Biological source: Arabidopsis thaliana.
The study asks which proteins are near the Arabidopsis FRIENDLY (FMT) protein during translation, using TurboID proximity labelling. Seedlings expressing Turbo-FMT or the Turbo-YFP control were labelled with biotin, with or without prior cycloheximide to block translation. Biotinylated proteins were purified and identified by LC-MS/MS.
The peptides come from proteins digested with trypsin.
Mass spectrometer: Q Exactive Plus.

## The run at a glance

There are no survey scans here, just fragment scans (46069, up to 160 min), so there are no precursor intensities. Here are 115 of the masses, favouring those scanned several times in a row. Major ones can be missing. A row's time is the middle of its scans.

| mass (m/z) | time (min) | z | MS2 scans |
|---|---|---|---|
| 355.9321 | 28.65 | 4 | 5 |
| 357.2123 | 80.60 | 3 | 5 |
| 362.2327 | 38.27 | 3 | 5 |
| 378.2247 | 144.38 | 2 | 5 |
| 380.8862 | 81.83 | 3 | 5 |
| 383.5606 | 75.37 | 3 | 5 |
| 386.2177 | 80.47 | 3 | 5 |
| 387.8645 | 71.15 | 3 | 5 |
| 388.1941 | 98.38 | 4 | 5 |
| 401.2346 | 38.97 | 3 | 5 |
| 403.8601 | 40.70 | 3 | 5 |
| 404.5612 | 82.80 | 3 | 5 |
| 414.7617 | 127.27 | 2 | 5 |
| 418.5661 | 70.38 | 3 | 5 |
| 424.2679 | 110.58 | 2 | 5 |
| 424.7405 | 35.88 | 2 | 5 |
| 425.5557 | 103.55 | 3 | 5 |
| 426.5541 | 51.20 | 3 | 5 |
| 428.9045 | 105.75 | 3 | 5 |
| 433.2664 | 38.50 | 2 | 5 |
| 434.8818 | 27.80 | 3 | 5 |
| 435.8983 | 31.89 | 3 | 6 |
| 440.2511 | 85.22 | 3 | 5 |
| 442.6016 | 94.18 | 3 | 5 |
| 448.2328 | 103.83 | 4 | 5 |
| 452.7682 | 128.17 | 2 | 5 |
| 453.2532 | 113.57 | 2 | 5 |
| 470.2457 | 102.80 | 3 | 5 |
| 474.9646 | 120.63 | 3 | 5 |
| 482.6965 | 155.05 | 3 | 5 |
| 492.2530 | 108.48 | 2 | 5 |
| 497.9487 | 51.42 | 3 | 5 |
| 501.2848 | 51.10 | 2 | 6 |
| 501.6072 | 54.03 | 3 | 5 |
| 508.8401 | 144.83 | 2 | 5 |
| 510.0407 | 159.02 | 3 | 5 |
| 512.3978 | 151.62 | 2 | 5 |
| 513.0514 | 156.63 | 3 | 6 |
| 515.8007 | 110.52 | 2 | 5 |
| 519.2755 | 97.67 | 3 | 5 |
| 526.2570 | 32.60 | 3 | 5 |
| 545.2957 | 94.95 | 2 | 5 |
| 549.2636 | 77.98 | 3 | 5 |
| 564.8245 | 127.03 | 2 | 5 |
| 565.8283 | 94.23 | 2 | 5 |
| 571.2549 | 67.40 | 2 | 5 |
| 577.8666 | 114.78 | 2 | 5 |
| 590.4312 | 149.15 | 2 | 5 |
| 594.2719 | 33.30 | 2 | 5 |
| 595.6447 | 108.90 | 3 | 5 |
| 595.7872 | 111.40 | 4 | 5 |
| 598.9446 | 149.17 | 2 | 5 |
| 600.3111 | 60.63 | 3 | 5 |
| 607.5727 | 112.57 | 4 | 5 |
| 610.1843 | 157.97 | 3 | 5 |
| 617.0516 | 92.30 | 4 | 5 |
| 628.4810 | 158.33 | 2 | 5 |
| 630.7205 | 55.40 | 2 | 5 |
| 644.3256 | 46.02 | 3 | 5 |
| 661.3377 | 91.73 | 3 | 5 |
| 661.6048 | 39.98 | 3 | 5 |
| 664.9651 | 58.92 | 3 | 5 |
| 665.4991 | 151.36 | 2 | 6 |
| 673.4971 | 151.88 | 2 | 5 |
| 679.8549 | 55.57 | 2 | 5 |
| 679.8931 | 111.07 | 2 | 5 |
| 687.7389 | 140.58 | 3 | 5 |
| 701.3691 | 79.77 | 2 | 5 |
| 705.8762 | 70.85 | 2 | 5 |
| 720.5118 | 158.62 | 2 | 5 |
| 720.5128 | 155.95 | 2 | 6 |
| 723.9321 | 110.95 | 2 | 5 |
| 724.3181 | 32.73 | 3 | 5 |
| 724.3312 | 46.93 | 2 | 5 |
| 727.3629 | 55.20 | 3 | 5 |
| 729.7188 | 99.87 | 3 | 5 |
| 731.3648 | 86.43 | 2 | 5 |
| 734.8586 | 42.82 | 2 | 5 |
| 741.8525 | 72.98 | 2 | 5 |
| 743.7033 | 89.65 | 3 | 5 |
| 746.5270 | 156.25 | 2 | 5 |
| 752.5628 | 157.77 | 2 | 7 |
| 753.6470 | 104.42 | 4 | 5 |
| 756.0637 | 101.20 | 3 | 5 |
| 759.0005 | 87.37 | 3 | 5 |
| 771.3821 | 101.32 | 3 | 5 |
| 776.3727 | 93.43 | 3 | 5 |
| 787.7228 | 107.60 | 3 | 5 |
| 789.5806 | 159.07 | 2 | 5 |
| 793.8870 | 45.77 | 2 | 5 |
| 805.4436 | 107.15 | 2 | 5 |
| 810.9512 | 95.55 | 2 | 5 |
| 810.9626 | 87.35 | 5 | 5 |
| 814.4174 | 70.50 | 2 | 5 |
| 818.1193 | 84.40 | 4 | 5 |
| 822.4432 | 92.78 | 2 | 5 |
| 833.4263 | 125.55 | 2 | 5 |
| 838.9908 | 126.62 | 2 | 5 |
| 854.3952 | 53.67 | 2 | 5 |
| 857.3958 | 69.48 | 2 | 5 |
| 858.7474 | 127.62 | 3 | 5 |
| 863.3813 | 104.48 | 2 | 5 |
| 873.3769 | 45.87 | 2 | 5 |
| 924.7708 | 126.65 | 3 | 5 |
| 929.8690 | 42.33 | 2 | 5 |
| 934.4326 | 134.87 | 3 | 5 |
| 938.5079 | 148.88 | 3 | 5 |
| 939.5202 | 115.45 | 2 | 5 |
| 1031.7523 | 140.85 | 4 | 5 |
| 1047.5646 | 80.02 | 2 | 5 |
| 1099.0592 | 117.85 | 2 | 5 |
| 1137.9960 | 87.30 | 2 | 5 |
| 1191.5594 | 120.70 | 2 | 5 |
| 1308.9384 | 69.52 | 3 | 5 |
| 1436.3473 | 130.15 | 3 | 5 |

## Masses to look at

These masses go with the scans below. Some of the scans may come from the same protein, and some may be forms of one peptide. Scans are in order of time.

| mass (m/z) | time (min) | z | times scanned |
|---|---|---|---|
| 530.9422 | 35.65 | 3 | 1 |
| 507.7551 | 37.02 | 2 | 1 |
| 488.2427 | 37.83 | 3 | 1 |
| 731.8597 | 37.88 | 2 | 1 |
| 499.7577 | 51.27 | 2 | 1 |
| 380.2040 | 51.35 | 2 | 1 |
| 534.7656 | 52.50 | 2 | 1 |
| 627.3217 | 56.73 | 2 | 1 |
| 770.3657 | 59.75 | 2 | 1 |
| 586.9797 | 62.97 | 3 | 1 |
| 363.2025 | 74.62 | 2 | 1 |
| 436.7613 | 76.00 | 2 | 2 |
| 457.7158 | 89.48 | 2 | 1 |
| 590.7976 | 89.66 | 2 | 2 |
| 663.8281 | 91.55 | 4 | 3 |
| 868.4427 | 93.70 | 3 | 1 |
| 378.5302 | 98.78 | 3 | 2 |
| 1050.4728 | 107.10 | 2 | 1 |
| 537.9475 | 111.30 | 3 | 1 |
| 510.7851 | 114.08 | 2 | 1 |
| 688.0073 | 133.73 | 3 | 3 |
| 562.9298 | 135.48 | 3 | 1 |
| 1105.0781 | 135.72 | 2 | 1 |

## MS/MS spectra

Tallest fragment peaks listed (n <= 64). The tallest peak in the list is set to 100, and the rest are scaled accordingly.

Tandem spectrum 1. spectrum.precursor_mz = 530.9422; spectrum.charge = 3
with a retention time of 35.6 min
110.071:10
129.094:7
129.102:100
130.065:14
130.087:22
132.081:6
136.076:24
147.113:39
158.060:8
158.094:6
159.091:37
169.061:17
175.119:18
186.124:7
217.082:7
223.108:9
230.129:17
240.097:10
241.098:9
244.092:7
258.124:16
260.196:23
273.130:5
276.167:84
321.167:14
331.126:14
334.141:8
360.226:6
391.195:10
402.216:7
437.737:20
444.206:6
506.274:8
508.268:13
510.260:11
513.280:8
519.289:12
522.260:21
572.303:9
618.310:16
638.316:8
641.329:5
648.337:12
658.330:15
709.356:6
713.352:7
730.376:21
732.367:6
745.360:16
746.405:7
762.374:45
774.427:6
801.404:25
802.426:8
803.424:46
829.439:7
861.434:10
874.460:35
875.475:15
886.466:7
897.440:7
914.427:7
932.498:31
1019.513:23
Sequence: KSENISAVNEKDTR
Confidence in the match: 99%
Protein: Protein REDUCED CHLOROPLAST COVERAGE 3 (REC3, F4HZK4)
Matched peaks:
ion	m/z
y2	276.167
y6	762.374
y9	1019.513
b7	730.376
y1	175.119
b12^2	658.330
b6-H2O^2	321.167
internal SEN	331.126
y4	519.289
y5	648.337
y9^2	510.260
y3	391.195
y7	861.434
b5	572.303
b7-NH3	713.352
b8	829.439
internal SENI	444.206
y1-NH3	158.094
b6-H2O	641.329

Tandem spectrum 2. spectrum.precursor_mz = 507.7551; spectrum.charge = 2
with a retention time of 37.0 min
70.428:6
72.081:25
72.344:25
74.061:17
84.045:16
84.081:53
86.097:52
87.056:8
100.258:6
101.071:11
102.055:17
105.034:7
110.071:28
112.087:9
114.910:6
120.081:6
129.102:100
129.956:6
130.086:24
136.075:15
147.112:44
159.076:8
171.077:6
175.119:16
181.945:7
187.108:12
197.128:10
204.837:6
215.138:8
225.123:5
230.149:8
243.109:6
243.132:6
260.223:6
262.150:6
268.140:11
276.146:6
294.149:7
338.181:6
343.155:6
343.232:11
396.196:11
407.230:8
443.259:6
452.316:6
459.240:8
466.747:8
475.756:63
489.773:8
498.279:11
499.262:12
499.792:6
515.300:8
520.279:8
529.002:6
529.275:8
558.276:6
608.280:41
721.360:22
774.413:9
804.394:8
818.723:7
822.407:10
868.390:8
Sequence: (-17.03)-QRQPDLM(+15.99)K
Confidence in the match: 99%
Protein: Protein REDUCED CHLOROPLAST COVERAGE 3 (REC3, F4HZK4)
Matched peaks:
ion	m/z
y1-H2O	129.102
precursor-CH4SO^2	475.756
imm. K-NH3	84.081
imm. L/I	86.097
y1	147.112
b5	608.280
y1-NH3	130.086
b6	721.360
a1	84.045
y3-CH4SO	343.232
b3	396.196
b2	268.140
imm. Q	101.071
imm. R-NH3	112.087
y2-CH4SO	230.149
b7-CH4SO	804.394
y3	407.230
b7	868.390
y2	294.149

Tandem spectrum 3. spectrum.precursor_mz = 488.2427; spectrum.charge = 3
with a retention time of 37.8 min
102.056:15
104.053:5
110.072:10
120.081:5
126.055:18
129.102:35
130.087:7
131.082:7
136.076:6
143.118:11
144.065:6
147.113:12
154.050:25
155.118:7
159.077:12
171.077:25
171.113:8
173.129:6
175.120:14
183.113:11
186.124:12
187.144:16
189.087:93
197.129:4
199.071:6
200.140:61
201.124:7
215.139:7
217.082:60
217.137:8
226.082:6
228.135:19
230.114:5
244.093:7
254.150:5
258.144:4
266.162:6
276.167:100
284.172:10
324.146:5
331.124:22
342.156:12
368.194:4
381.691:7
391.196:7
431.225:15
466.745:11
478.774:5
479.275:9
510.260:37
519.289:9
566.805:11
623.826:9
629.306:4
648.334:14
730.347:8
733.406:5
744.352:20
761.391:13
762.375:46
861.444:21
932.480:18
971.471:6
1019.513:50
Compared with scan 1, the neutral mass is about 128.10 Da lighter. Shared peaks include scan 1's y2, y3, y4, y5, y6, y7, y9 and y9^2.
Sequence: SENISAVNEKDTR
Confidence in the match: 99%
Protein: Protein REDUCED CHLOROPLAST COVERAGE 3 (REC3, F4HZK4)
Matched peaks:
ion	m/z
y2	276.167
a2	189.087
internal NI-CO	200.140
b2	217.082
y9	1019.513
y6	762.375
y9^2	510.260
b3	331.124
y7	861.444
internal NI	228.135
y8	932.480
y7^2	431.225
imm. E	102.056
y1	175.120
y5	648.334
internal SA	159.077
internal IS-H2O	183.113
y10^2	566.805
y8^2	466.745
internal AV-CO	143.118
y4	519.289
y11^2	623.826
internal AV	171.113
y3	391.196
internal EN	244.093
internal SA-CO	131.082
internal IS	201.124
y6^2	381.691
internal IS-CO	173.129
b2-H2O	199.071
internal EN-H2O	226.082
internal EK	258.144

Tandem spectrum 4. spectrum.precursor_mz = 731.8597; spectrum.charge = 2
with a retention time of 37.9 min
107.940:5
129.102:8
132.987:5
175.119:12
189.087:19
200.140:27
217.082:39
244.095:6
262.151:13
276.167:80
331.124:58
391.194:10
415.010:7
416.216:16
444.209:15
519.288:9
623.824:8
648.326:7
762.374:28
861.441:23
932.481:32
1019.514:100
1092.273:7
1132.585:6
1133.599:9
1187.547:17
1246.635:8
Same neutral mass as scan 3, at another charge and at about the same time. Recurring here: scan 3's y3, y4, y5, y6, y7, y8, y9 and y11^2.
Sequence: SENISAVNEKDTR
Confidence in the match: 99%
Protein: Protein REDUCED CHLOROPLAST COVERAGE 3 (REC3, F4HZK4)
Matched peaks:
ion	m/z
y9	1019.514
y2	276.167
b3	331.124
b2	217.082
y8	932.481
y6	762.374
y7	861.441
a2	189.087
b11	1187.547
a4	416.216
b4	444.209
y1	175.119
y3	391.194
y4	519.288
y11	1246.635
y11^2	623.824
y5	648.326
y10	1132.585
internal EN	244.095

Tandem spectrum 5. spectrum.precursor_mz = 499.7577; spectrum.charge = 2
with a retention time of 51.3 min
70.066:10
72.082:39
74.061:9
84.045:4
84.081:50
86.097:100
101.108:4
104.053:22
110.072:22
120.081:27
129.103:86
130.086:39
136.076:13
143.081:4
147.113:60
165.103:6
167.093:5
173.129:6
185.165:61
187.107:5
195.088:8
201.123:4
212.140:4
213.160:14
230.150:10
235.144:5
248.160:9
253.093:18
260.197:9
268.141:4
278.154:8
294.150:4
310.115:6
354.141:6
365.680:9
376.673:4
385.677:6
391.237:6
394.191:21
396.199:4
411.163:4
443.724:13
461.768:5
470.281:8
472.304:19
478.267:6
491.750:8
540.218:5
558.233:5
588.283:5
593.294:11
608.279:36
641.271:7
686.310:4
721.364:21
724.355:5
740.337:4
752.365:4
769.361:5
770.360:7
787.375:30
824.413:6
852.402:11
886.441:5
Relative to scan 2, the neutral mass is about 15.99 Da lighter. The peaks in common include scan 2's b2, b3, b5, b6 and y1. Shifted by that mass: scan 2's b7 to 852.402, y2 to 278.154, y3 to 391.237.
Sequence: (-17.03)-QRQPDLMK
Confidence in the match: 99%
Protein: Protein REDUCED CHLOROPLAST COVERAGE 3 (REC3, F4HZK4)
Matched peaks:
ion	m/z
imm. L/I	86.097
y1-H2O	129.103
y1	147.113
imm. K-NH3	84.081
y1-NH3	130.086
b5	608.279
imm. M	104.053
b6	721.364
b7	852.402
imm. P	70.066
y2	278.154
a7	824.413
y3	391.237
b3	396.199
a1	84.045
b2	268.141
imm. K	101.108

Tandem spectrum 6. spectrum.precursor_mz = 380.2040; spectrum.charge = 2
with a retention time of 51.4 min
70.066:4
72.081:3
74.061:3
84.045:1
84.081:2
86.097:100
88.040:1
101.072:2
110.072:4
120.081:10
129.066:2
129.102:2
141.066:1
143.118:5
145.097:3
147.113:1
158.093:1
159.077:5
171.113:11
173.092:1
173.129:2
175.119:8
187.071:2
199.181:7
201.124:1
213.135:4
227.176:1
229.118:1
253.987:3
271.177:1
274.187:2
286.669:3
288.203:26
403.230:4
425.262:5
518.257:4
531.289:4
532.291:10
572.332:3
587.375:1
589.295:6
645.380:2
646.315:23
Sequence: LGADDLR
Confidence in the match: 99%
Protein: Protein REDUCED CHLOROPLAST COVERAGE 3 (REC3, F4HZK4)
Matched peaks:
ion	m/z
imm. L/I	86.097
y2	288.203
y6	646.315
b2	171.113
y1	175.119
y5	589.295
internal AD-CO	159.077
a2	143.118
y3	403.230
y4	518.257
internal AD	187.071
internal GA-CO	101.072
internal GA	129.066
imm. D	88.040
internal DL	229.118
y1-NH3	158.093
y2-NH3	271.177
internal DL-CO	201.124

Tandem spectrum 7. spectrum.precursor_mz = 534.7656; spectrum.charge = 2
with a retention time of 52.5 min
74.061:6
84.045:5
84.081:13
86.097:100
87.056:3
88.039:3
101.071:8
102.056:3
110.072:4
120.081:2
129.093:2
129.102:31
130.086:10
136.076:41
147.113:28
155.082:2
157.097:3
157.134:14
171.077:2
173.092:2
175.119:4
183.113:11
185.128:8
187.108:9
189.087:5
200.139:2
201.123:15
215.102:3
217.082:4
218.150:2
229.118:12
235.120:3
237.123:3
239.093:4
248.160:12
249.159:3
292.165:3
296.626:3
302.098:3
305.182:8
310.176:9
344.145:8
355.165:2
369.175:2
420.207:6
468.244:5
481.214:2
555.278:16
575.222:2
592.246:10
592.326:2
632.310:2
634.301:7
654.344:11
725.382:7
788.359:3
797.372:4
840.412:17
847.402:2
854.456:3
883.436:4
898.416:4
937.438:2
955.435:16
Sequence: LDDAVSYGTK
Confidence in the match: 99%
Protein: Protein REDUCED CHLOROPLAST COVERAGE 3 (REC3, F4HZK4)
Matched peaks:
ion	m/z
imm. L/I	86.097
imm. Y	136.076
y1-H2O	129.102
y1	147.113
y8	840.412
y9	955.435
y5	555.278
a2	201.123
imm. K-NH3	84.081
b2	229.118
y2	248.160
y6	654.344
y1-NH3	130.086
internal VS	187.108
b3	344.145
y3	305.182
y7	725.382
imm. T	74.061
y4	468.244
internal DDA	302.098
imm. D	88.039

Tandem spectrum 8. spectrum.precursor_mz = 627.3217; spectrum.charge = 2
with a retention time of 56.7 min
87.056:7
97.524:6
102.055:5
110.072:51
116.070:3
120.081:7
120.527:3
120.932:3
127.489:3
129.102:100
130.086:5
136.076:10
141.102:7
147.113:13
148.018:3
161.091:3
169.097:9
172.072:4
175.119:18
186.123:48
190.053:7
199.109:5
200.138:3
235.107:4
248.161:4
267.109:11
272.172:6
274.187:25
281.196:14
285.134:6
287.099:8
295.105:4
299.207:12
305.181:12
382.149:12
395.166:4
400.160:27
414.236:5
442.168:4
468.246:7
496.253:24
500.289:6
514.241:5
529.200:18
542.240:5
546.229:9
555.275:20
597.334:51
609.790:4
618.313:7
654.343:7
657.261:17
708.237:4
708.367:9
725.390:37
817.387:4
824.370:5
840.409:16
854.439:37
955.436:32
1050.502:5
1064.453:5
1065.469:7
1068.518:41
Relative to scan 7, the neutral mass is about 185.11 Da heavier. The peaks in common include scan 7's y2, y3, y4, y5, y6, y7, y8 and y9. Shifted by that mass: that scan's b2 to 414.236 (b4 here).
Sequence: GKLDDAVSYGTK
Confidence in the match: 99%
Protein: Protein REDUCED CHLOROPLAST COVERAGE 3 (REC3, F4HZK4)
Matched peaks:
ion	m/z
y1-H2O	129.102
b2	186.123
y10	1068.518
y7	725.390
y9	955.436
y5	555.275
y8	840.409
b3-H2O	281.196
y1	147.113
y3	305.181
b3	299.207
imm. Y	136.076
b2-NH3	169.097
y4	468.246
precursor-H2O^2	618.313
y6	654.343
y10-H2O	1050.502
b4	414.236
y1-NH3	130.086
y2	248.161
Another precursor seems to contribute: DFHEQPPEVR (2+), giving y1 175.119, y2 274.187, b3 400.160, b4 529.200, y5 597.334, b5 657.261, y7 854.439

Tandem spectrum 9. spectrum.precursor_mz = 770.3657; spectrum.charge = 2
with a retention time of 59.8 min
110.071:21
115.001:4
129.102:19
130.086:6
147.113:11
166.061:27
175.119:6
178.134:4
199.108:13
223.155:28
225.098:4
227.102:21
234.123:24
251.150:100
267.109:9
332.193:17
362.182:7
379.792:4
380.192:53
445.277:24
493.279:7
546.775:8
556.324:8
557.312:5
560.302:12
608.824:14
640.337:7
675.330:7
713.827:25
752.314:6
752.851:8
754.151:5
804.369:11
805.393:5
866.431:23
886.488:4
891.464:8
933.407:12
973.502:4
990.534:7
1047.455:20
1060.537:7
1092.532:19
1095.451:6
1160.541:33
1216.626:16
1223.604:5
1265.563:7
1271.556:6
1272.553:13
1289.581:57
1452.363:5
Sequence: LHELNEEDDLGQK
Confidence in the match: 99%
Protein: Protein REDUCED CHLOROPLAST COVERAGE 3 (REC3, F4HZK4)
Matched peaks:
ion	m/z
b2	251.150
y11	1289.581
b3	380.192
y10	1160.541
a2	223.155
y12^2	713.827
y4	445.277
imm. H	110.071
y9	1047.455
y1-H2O	129.102
y3	332.193
y11-NH3	1272.553
y5	560.302
y8	933.407
y1	147.113
y7	804.369
internal HE	267.109
b3-H2O	362.182
y6	675.330
b11	1265.563
b4	493.279
y1-NH3	130.086
b9	1095.451

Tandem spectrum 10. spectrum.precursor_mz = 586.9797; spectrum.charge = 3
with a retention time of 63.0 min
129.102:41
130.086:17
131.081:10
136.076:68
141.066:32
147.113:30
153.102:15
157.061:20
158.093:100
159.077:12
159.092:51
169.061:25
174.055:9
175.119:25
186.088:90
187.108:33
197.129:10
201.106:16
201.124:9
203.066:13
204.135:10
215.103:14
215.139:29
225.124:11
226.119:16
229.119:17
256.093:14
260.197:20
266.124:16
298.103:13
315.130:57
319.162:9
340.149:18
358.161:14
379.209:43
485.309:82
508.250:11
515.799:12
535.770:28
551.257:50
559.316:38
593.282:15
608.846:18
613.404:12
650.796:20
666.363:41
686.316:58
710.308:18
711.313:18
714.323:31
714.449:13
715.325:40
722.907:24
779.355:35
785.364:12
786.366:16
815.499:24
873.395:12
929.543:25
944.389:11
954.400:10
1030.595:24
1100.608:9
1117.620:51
Sequence: NAEIDVSTNTTKPQLK
Confidence in the match: 99%
Protein: Protein REDUCED CHLOROPLAST COVERAGE 3 (REC3, F4HZK4)
Matched peaks:
ion	m/z
a2	158.093
b2	186.088
y4	485.309
b3	315.130
y10	1117.620
y12^2	666.363
y1-H2O	129.102
y10^2	559.316
internal VS	187.108
y1	147.113
y8	929.543
b2-NH3	169.061
y13^2	722.907
y9	1030.595
y7	815.499
y2	260.197
internal EID-H2O	340.149
y11^2	608.846
y1-NH3	130.086
internal ID	229.119
internal PQ	226.119
internal EID	358.161
internal DV	215.103
y6	714.449
b3-NH3	298.103
y5	613.404
y9^2	515.799
internal ID-CO	201.124
Another precursor seems to contribute: HQIESDSSSAYGDGFR (3+), giving y1 175.119, b2 266.124, b3 379.209, b4 508.250, y5 551.257, b6 710.308, y6 714.323, y7 785.364

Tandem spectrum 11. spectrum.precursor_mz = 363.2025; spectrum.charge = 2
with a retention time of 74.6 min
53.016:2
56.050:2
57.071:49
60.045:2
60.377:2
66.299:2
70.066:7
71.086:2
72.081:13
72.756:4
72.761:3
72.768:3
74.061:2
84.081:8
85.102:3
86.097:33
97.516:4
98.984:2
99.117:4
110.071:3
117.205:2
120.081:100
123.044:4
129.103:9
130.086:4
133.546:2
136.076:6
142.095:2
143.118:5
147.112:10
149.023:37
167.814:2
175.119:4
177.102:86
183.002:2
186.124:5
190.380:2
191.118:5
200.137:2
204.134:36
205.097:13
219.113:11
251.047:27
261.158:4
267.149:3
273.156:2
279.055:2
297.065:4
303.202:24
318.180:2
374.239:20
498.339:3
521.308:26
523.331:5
Sequence: GFFAVGK
Confidence in the match: 99%
Protein: Protein REDUCED CHLOROPLAST COVERAGE 3 (REC3, F4HZK4)
Matched peaks:
ion	m/z
imm. F	120.081
a2	177.102
y2	204.134
y5	521.308
y3	303.202
y4	374.239
imm. V	72.081
b2	205.097
internal FA	219.113
y1	147.112
y1-H2O	129.103
imm. K-NH3	84.081
y2-H2O	186.124
internal FA-CO	191.118
y5^2	261.158
y1-NH3	130.086
internal FAV	318.180

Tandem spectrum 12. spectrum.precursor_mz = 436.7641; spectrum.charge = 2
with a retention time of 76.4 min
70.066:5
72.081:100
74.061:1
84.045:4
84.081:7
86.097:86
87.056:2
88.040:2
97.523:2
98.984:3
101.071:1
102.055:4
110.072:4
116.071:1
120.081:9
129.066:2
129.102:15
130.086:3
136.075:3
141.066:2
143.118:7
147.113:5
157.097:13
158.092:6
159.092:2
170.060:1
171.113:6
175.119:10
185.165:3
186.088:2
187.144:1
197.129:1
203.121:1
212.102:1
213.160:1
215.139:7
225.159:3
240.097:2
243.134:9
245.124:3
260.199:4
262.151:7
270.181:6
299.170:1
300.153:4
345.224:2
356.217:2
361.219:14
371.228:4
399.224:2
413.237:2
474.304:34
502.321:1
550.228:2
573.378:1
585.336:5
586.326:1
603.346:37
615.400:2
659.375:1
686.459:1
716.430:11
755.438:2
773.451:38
Sequence: VGLELVSR
Confidence in the match: 99%
Protein: Protein REDUCED CHLOROPLAST COVERAGE 3 (REC3, F4HZK4)
Matched peaks:
ion	m/z
imm. V	72.081
imm. L/I	86.097
y7	773.451
y5	603.346
y4	474.304
a2	129.102
y3	361.219
b2	157.097
y6	716.430
y1	175.119
internal LE	243.134
y2	262.151
internal GL-CO	143.118
internal LE-CO	215.139
y1-NH3	158.092
internal GL	171.113
b3	270.181
y5-H2O	585.336
imm. E-H2O	84.045
a4	371.228
internal GLE	300.153
imm. E	102.055
internal LV-CO	185.165
y2-NH3	245.124
b4	399.224
y7-H2O	755.438
internal LEL	356.217
internal GLEL	413.237
internal LV	213.160

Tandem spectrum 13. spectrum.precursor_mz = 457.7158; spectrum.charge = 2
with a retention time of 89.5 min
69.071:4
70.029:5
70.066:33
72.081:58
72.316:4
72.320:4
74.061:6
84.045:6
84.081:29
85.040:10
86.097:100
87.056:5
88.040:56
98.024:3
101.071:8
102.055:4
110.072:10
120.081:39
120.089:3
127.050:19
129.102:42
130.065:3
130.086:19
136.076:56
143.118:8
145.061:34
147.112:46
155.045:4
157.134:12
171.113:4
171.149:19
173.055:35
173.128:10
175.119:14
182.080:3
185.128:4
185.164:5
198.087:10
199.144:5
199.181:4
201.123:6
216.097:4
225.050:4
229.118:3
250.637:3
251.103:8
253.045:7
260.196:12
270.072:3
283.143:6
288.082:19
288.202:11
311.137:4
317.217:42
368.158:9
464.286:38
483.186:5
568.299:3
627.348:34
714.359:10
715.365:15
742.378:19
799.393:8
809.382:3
Sequence: DGDYFGLK
Confidence in the match: 99%
Protein: Protein REDUCED CHLOROPLAST COVERAGE 3 (REC3, F4HZK4)
Matched peaks:
ion	m/z
imm. L/I	86.097
a1	88.040
imm. Y	136.076
y1	147.112
y3	317.217
y1-H2O	129.102
imm. F	120.081
y4	464.286
b2	173.055
a2	145.061
y5	627.348
imm. K-NH3	84.081
y6	742.378
b3	288.082
y1-NH3	130.086
y2	260.196
internal YFG	368.158
internal GL-CO	143.118
y7	799.393
internal YF-CO	283.143
internal GDYF	483.186
internal YF	311.137
b2-H2O	155.045
internal GL	171.113
b3-H2O	270.072

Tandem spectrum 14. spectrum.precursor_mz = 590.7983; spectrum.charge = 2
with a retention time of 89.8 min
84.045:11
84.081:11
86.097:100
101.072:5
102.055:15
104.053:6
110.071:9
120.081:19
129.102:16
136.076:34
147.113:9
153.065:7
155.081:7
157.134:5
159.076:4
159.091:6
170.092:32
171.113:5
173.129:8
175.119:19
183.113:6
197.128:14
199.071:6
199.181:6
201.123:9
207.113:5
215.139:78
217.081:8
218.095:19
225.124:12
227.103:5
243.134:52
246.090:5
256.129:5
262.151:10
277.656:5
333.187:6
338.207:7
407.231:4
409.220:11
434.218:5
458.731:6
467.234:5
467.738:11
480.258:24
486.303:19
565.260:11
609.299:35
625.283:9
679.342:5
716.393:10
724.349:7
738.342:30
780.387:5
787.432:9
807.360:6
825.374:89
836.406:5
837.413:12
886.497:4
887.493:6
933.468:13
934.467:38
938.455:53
Sequence: ELLSEEAFSR
Confidence in the match: 99%
Protein: Protein REDUCED CHLOROPLAST COVERAGE 3 (REC3, F4HZK4)
Matched peaks:
ion	m/z
imm. L/I	86.097
y7	825.374
a2	215.139
y8	938.455
b2	243.134
y5	609.299
y6	738.342
y4	480.258
imm. F	120.081
y1	175.119
a1	102.055
b2-H2O	225.124
y3	409.220
imm. E-H2O	84.045
y2	262.151
internal LS	201.123
internal LS-CO	173.129
internal SE	217.081
b3-H2O	338.207
internal LS-H2O	183.113
internal SE-H2O	199.071
y7-H2O	807.360
Another precursor seems to contribute: NMPGTIMAMGR (2+), giving b2 246.090, y4 434.218, y5 565.260, y8 836.406, y9 933.468

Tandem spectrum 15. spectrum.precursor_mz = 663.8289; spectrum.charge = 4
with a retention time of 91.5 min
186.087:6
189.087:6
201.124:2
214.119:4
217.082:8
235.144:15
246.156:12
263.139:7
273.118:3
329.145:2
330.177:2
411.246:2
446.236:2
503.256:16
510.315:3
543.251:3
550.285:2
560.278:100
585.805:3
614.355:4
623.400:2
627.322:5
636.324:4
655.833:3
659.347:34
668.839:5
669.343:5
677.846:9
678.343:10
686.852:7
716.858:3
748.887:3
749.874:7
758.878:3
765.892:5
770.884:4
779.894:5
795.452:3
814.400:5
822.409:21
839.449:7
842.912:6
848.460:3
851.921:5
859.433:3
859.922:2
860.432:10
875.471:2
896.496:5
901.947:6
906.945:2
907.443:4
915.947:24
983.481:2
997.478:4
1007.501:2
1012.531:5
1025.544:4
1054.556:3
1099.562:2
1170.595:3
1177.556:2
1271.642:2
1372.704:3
Sequence: SEVNDPDTVVDKTNIETGDIVVHR
Confidence in the match: 90%
Protein: Protein REDUCED CHLOROPLAST COVERAGE 3 (REC3, F4HZK4)
Matched peaks:
ion	m/z
b2	217.082
y15-H2O^2	839.449
a2	189.087
b15^2	814.400
y8	896.496
y12-NH3^2+i	669.343
y12-NH3^2	668.839
y9	1025.544
y19^2	1054.556
y7	795.452
y15^2	848.460
y4	510.315
y3	411.246
y5	623.400

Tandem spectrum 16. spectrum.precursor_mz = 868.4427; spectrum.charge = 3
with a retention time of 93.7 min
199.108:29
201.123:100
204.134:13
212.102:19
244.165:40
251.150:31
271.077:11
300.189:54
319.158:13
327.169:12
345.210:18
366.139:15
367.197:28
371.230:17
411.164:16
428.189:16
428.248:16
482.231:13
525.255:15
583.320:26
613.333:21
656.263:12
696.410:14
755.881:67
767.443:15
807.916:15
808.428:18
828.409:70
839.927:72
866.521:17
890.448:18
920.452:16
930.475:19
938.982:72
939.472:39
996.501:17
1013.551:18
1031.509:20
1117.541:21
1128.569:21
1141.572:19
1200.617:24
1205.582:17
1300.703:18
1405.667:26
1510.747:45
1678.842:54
Sequence: SIVAGNANPTPAPDGLDM(+15.99)VAIHTTPK
Confidence in the match: 99%
Protein: Protein REDUCED CHLOROPLAST COVERAGE 3 (REC3, F4HZK4)
Matched peaks:
ion	m/z
b2	201.123
y16^2	839.927
y18^2	938.982
y14^2	755.881
y16	1678.842
b3	300.189
y14	1510.747
y2	244.165
internal IH	251.150
internal PT	199.108
internal PTPA	367.197
y5	583.320
y10	1128.569
b7	613.333
y20^2	1031.509
internal NP	212.102
y18-NH3^2	930.475
y17^2	890.448
y3	345.210
y9	1013.551
y9-NH3	996.501
y8	866.521
b4	371.230
b5	428.248
y7	767.443
y6	696.410

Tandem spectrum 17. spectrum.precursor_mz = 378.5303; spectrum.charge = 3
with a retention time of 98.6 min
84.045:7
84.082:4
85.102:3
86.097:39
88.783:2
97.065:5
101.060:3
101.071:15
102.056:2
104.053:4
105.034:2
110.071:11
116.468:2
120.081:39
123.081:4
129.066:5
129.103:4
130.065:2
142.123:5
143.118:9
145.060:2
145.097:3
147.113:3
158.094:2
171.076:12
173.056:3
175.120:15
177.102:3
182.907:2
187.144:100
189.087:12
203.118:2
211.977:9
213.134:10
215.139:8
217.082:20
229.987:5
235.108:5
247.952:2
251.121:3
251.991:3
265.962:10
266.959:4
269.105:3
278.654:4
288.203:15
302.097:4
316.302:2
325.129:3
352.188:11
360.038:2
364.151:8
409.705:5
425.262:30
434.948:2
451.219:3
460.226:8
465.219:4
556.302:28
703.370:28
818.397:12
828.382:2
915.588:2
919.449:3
Sequence: TLTDFMHIR
Confidence in the match: 99%
Protein: Protein REDUCED CHLOROPLAST COVERAGE 3 (REC3, F4HZK4)
Matched peaks:
ion	m/z
a2	187.144
imm. L/I	86.097
imm. F	120.081
y3	425.262
y4	556.302
y5	703.370
internal TD	217.082
y1	175.120
y2	288.203
internal TD-CO	189.087
y6	818.397
y5^2	352.188
imm. H	110.071
y3^2	213.134
internal TDF	364.151
b2	215.139
y7^2	460.226
y6^2	409.705
y4^2	278.654
imm. M	104.053
y7	919.449
internal MH	269.105
y7-H2O^2	451.219
y1-NH3	158.094

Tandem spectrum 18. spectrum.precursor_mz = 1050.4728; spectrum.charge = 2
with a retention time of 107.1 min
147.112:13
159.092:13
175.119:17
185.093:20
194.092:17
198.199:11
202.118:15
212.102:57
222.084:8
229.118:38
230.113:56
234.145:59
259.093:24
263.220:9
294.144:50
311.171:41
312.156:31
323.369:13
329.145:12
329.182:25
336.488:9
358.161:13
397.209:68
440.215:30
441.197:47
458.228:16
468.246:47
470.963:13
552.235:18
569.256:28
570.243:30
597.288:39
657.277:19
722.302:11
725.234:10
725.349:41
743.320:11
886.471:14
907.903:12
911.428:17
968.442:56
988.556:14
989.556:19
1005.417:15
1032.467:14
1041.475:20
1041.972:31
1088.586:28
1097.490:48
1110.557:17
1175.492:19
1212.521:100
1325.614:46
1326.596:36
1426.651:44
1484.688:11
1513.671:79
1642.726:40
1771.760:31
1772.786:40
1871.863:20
Sequence: QTVEESTLDEGWQEAYSK
Confidence in the match: 99%
Protein: Protein REDUCED CHLOROPLAST COVERAGE 3 (REC3, F4HZK4)
Matched peaks:
ion	m/z
y10	1212.521
y13	1513.671
y3	397.209
y2	234.145
b2-H2O	212.102
y8	968.442
b2	230.113
y9	1097.490
b4-NH3	441.197
y4	468.246
y11	1325.614
y12	1426.651
b3-H2O	311.171
y6	725.349
y14	1642.726
y5	597.288
internal VE	229.118
precursor-NH3^2	1041.972
y15	1771.760
b3-NH3	312.156
b4-H2O	440.215
b5-NH3	570.243
b5-H2O	569.256
b3	329.182
internal EE	259.093
precursor-H2O^2	1041.475
b6-NH3	657.277
y7	911.428
b4	458.228
a2	202.118
y1	147.112
imm. W	159.092
internal VEE	358.161
internal QEA	329.145

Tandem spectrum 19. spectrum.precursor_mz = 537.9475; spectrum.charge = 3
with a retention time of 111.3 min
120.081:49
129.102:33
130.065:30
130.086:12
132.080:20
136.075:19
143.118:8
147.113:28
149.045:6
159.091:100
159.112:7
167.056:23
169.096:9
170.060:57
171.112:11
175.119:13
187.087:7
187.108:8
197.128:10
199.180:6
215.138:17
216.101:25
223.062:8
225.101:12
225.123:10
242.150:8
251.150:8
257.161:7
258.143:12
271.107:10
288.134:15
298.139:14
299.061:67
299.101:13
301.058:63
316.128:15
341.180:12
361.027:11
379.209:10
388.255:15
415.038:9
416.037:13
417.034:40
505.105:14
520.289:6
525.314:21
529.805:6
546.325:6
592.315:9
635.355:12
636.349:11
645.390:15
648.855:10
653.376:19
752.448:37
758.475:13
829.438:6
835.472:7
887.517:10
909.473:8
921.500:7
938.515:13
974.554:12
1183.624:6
Sequence: WELGSTWVQHLQK
Confidence in the match: 99%
Protein: Protein REDUCED CHLOROPLAST COVERAGE 3 (REC3, F4HZK4)
Matched peaks:
ion	m/z
imm. W	159.091
y6	752.448
y1-H2O	129.102
y1	147.113
y4	525.314
y5	653.376
a2	288.134
b2	316.128
y3	388.255
y7	938.515
y1-NH3	130.086
y2-NH3	258.143
y5-NH3	636.349
internal QHL	379.209
y11^2	648.855
y10^2	592.315
y2-H2O	257.161
y7-NH3	921.500
y10	1183.624
y8^2	520.289

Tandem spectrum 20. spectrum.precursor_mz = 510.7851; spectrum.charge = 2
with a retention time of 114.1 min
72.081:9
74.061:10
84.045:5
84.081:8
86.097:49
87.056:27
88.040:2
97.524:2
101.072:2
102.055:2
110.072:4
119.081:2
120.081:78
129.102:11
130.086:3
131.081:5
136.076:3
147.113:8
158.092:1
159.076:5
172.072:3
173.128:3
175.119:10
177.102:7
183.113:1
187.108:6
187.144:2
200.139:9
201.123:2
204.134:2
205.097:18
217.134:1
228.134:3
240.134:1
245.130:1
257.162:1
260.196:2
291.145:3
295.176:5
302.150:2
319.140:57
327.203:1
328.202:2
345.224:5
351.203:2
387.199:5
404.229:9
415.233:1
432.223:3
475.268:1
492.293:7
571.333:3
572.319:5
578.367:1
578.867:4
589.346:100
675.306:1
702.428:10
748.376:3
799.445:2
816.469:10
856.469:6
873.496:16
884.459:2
Sequence: FGNLPFGLR
Confidence in the match: 99%
Protein: Protein REDUCED CHLOROPLAST COVERAGE 3 (REC3, F4HZK4)
Matched peaks:
ion	m/z
y5	589.346
imm. F	120.081
b3	319.140
imm. L/I	86.097
imm. N	87.056
b2	205.097
y8	873.496
y1	175.119
y6	702.428
y7	816.469
internal NL-CO	200.139
a4	404.229
y4	492.293
a2	177.102
y8-NH3	856.469
y5-NH3	572.319
y5^2	295.176
y3	345.224
internal GN	172.072
internal NL	228.134
b4	432.223
a3	291.145
internal PFG	302.150
y3-NH3	328.202
y7-NH3	799.445
internal PF	245.130
internal LPFG	415.233
internal PF-CO	217.134
y4-NH3	475.268
y1-NH3	158.092

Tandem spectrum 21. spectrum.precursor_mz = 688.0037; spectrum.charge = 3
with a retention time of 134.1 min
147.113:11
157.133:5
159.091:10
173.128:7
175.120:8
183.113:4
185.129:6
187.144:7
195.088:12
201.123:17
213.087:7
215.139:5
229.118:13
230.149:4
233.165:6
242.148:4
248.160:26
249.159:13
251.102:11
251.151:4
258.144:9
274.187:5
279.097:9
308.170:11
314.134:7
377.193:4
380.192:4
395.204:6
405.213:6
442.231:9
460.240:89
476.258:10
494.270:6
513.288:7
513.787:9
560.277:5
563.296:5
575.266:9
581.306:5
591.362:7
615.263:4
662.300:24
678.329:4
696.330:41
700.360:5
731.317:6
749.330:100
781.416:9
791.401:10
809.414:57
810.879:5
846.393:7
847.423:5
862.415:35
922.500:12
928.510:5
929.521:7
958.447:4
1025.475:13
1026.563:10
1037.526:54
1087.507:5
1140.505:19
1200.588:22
Sequence: GHLSVSDLLDYISSDPDTK
Confidence in the match: 99%
Protein: Protein REDUCED CHLOROPLAST COVERAGE 3 (REC3, F4HZK4)
Matched peaks:
ion	m/z
y7	749.330
y4	460.240
b8	809.414
b10	1037.526
b7	696.330
y8	862.415
y2	248.160
y6	662.300
b11	1200.588
y10	1140.505
internal LS	201.123
y9	1025.475
internal DL	229.118
b9	922.500
b2	195.088
internal DY-CO	251.102
y1	147.113
b3	308.170
b8-H2O	791.401
b5-H2O	476.258
a8	781.416
internal DY	279.097
y5	575.266
y4-H2O	442.231
internal PDT	314.134
internal DP	213.087
internal LS-CO	173.128
b8^2	405.213
y7-H2O	731.317
b5	494.270
b4	395.204
b6-H2O	563.296
b6	581.306
internal HL	251.151
y2-H2O	230.149
b4-H2O	377.193
b18^2	958.447
internal LS-H2O	183.113

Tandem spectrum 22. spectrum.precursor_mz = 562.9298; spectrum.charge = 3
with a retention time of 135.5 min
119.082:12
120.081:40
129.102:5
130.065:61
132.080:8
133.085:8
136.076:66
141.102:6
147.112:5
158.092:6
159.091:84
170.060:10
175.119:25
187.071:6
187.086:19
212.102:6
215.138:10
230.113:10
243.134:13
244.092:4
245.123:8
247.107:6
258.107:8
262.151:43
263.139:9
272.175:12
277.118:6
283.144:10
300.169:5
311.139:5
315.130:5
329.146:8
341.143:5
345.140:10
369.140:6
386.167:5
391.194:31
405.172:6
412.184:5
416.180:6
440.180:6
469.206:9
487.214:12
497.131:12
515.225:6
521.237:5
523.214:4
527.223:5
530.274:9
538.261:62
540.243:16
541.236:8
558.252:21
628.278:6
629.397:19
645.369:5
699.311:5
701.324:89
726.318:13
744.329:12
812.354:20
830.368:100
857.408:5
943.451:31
Sequence: TQDAAAWLEYFESR
Confidence in the match: 99%
Protein: Protein REDUCED CHLOROPLAST COVERAGE 3 (REC3, F4HZK4)
Matched peaks:
ion	m/z
y6	830.368
y5	701.324
imm. W	159.091
imm. Y	136.076
y4	538.261
y2	262.151
imm. F	120.081
y3	391.194
y7	943.451
y1	175.119
b6	558.252
y6-H2O	812.354
b6-H2O	540.243
internal LE	243.134
b7-H2O	726.318
b7	744.329
b5	487.214
internal WL-CO	272.175
b3	345.140
internal LE-CO	215.138
b2	230.113
internal YF-CO	283.144
b5-H2O	469.206
internal DAA	258.107
y2-NH3	245.123
internal DAAA	329.146
y1-NH3	158.092
internal EYF	440.180
b2-H2O	212.102
internal FE	277.118
b4	416.180
internal DA	187.071
internal WL	300.169
y4-NH3	521.237
internal QDAA	386.167
internal QDA	315.130
internal YF	311.139
b8	857.408
internal QD	244.092

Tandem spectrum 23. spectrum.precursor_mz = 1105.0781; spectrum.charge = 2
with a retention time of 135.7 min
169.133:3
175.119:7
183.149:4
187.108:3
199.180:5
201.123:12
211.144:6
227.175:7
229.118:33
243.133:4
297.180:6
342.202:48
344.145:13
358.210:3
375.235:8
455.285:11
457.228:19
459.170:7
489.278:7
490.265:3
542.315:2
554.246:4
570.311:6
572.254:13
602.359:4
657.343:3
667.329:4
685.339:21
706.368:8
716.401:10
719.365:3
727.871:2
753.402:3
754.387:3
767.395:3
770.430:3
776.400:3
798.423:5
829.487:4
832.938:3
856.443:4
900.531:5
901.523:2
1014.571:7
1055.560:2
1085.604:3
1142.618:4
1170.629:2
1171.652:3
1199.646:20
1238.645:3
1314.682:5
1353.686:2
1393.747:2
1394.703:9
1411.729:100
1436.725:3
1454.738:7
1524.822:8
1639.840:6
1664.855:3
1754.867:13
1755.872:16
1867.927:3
Sequence: DILIDDLPDGGANALNLNSLR
Confidence in the match: 99%
Protein: Protein REDUCED CHLOROPLAST COVERAGE 3 (REC3, F4HZK4)
Matched peaks:
ion	m/z
y14	1411.729
b3	342.202
b2	229.118
b6	685.339
y12	1199.646
internal LIDD	457.228
y17+i	1755.872
y17	1754.867
internal IDD	344.145
a2	201.123
b4	455.285
y6	716.401
y14-NH3	1394.703
y14^2	706.368
y3	375.235
y15	1524.822
y9	1014.571
y1	175.119
internal IL	227.175
y4	489.278
y16	1639.840
b5	570.311
internal LP	211.144
y8	900.531
y13	1314.682
internal IL-CO	199.180
b7	798.423
y5	602.359
y7	829.487
internal LP-CO	183.149
y11	1142.618
b6-H2O	667.329
y10	1085.604
y3-NH3	358.210
a7	770.430
y15-NH3^2	754.387
y18	1867.927
a6	657.343
a5	542.315

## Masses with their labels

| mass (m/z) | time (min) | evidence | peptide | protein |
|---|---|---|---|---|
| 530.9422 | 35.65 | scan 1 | KSENISAVNEKDTR | REC3 |
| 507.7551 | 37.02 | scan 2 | (-17.03)-QRQPDLM(+15.99)K | REC3 |
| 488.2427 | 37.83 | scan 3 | SENISAVNEKDTR | REC3 |
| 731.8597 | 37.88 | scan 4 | SENISAVNEKDTR | REC3 |
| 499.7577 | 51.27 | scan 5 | (-17.03)-QRQPDLMK | REC3 |
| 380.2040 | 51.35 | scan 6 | LGADDLR | REC3 |
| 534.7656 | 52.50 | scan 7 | LDDAVSYGTK | REC3 |
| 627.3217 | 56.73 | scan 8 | GKLDDAVSYGTK | REC3 |
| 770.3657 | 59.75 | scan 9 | LHELNEEDDLGQK | REC3 |
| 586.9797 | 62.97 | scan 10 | NAEIDVSTNTTKPQLK | REC3 |
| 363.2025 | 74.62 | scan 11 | GFFAVGK | REC3 |
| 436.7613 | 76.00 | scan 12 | VGLELVSR | REC3 |
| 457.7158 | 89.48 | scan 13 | DGDYFGLK | REC3 |
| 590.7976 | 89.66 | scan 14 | ELLSEEAFSR | REC3 |
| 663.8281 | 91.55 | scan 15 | SEVNDPDTVVDKTNIETGDIVVHR | REC3 |
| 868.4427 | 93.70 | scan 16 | SIVAGNANPTPAPDGLDM(+15.99)VAIHTTPK | REC3 |
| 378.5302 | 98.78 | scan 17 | TLTDFMHIR | REC3 |
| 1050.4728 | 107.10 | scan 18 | QTVEESTLDEGWQEAYSK | REC3 |
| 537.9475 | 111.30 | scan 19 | WELGSTWVQHLQK | REC3 |
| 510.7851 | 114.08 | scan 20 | FGNLPFGLR | REC3 |
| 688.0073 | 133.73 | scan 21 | GHLSVSDLLDYISSDPDTK | REC3 |
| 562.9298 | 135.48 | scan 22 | TQDAAAWLEYFESR | REC3 |
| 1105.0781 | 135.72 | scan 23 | DILIDDLPDGGANALNLNSLR | REC3 |

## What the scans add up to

- Scans 1, 2, 3, 4, 5, 6, 7, 8, 9, 10, 11, 12, 13, 14, 15, 16, 17, 18, 19, 20, 21, 22 and 23: 21 peptides of Protein REDUCED CHLOROPLAST COVERAGE 3 (REC3, F4HZK4). These scans cover residues 136-161, 194-201, 218-224, 260-268, 467-487, 543-555, 590-616, 627-636, 684-692, 809-816, 862-873, 1050-1070, 1093-1111, 1163-1186, 1192-1209, 1222-1229 and 1273-1288 of its 1608 residues.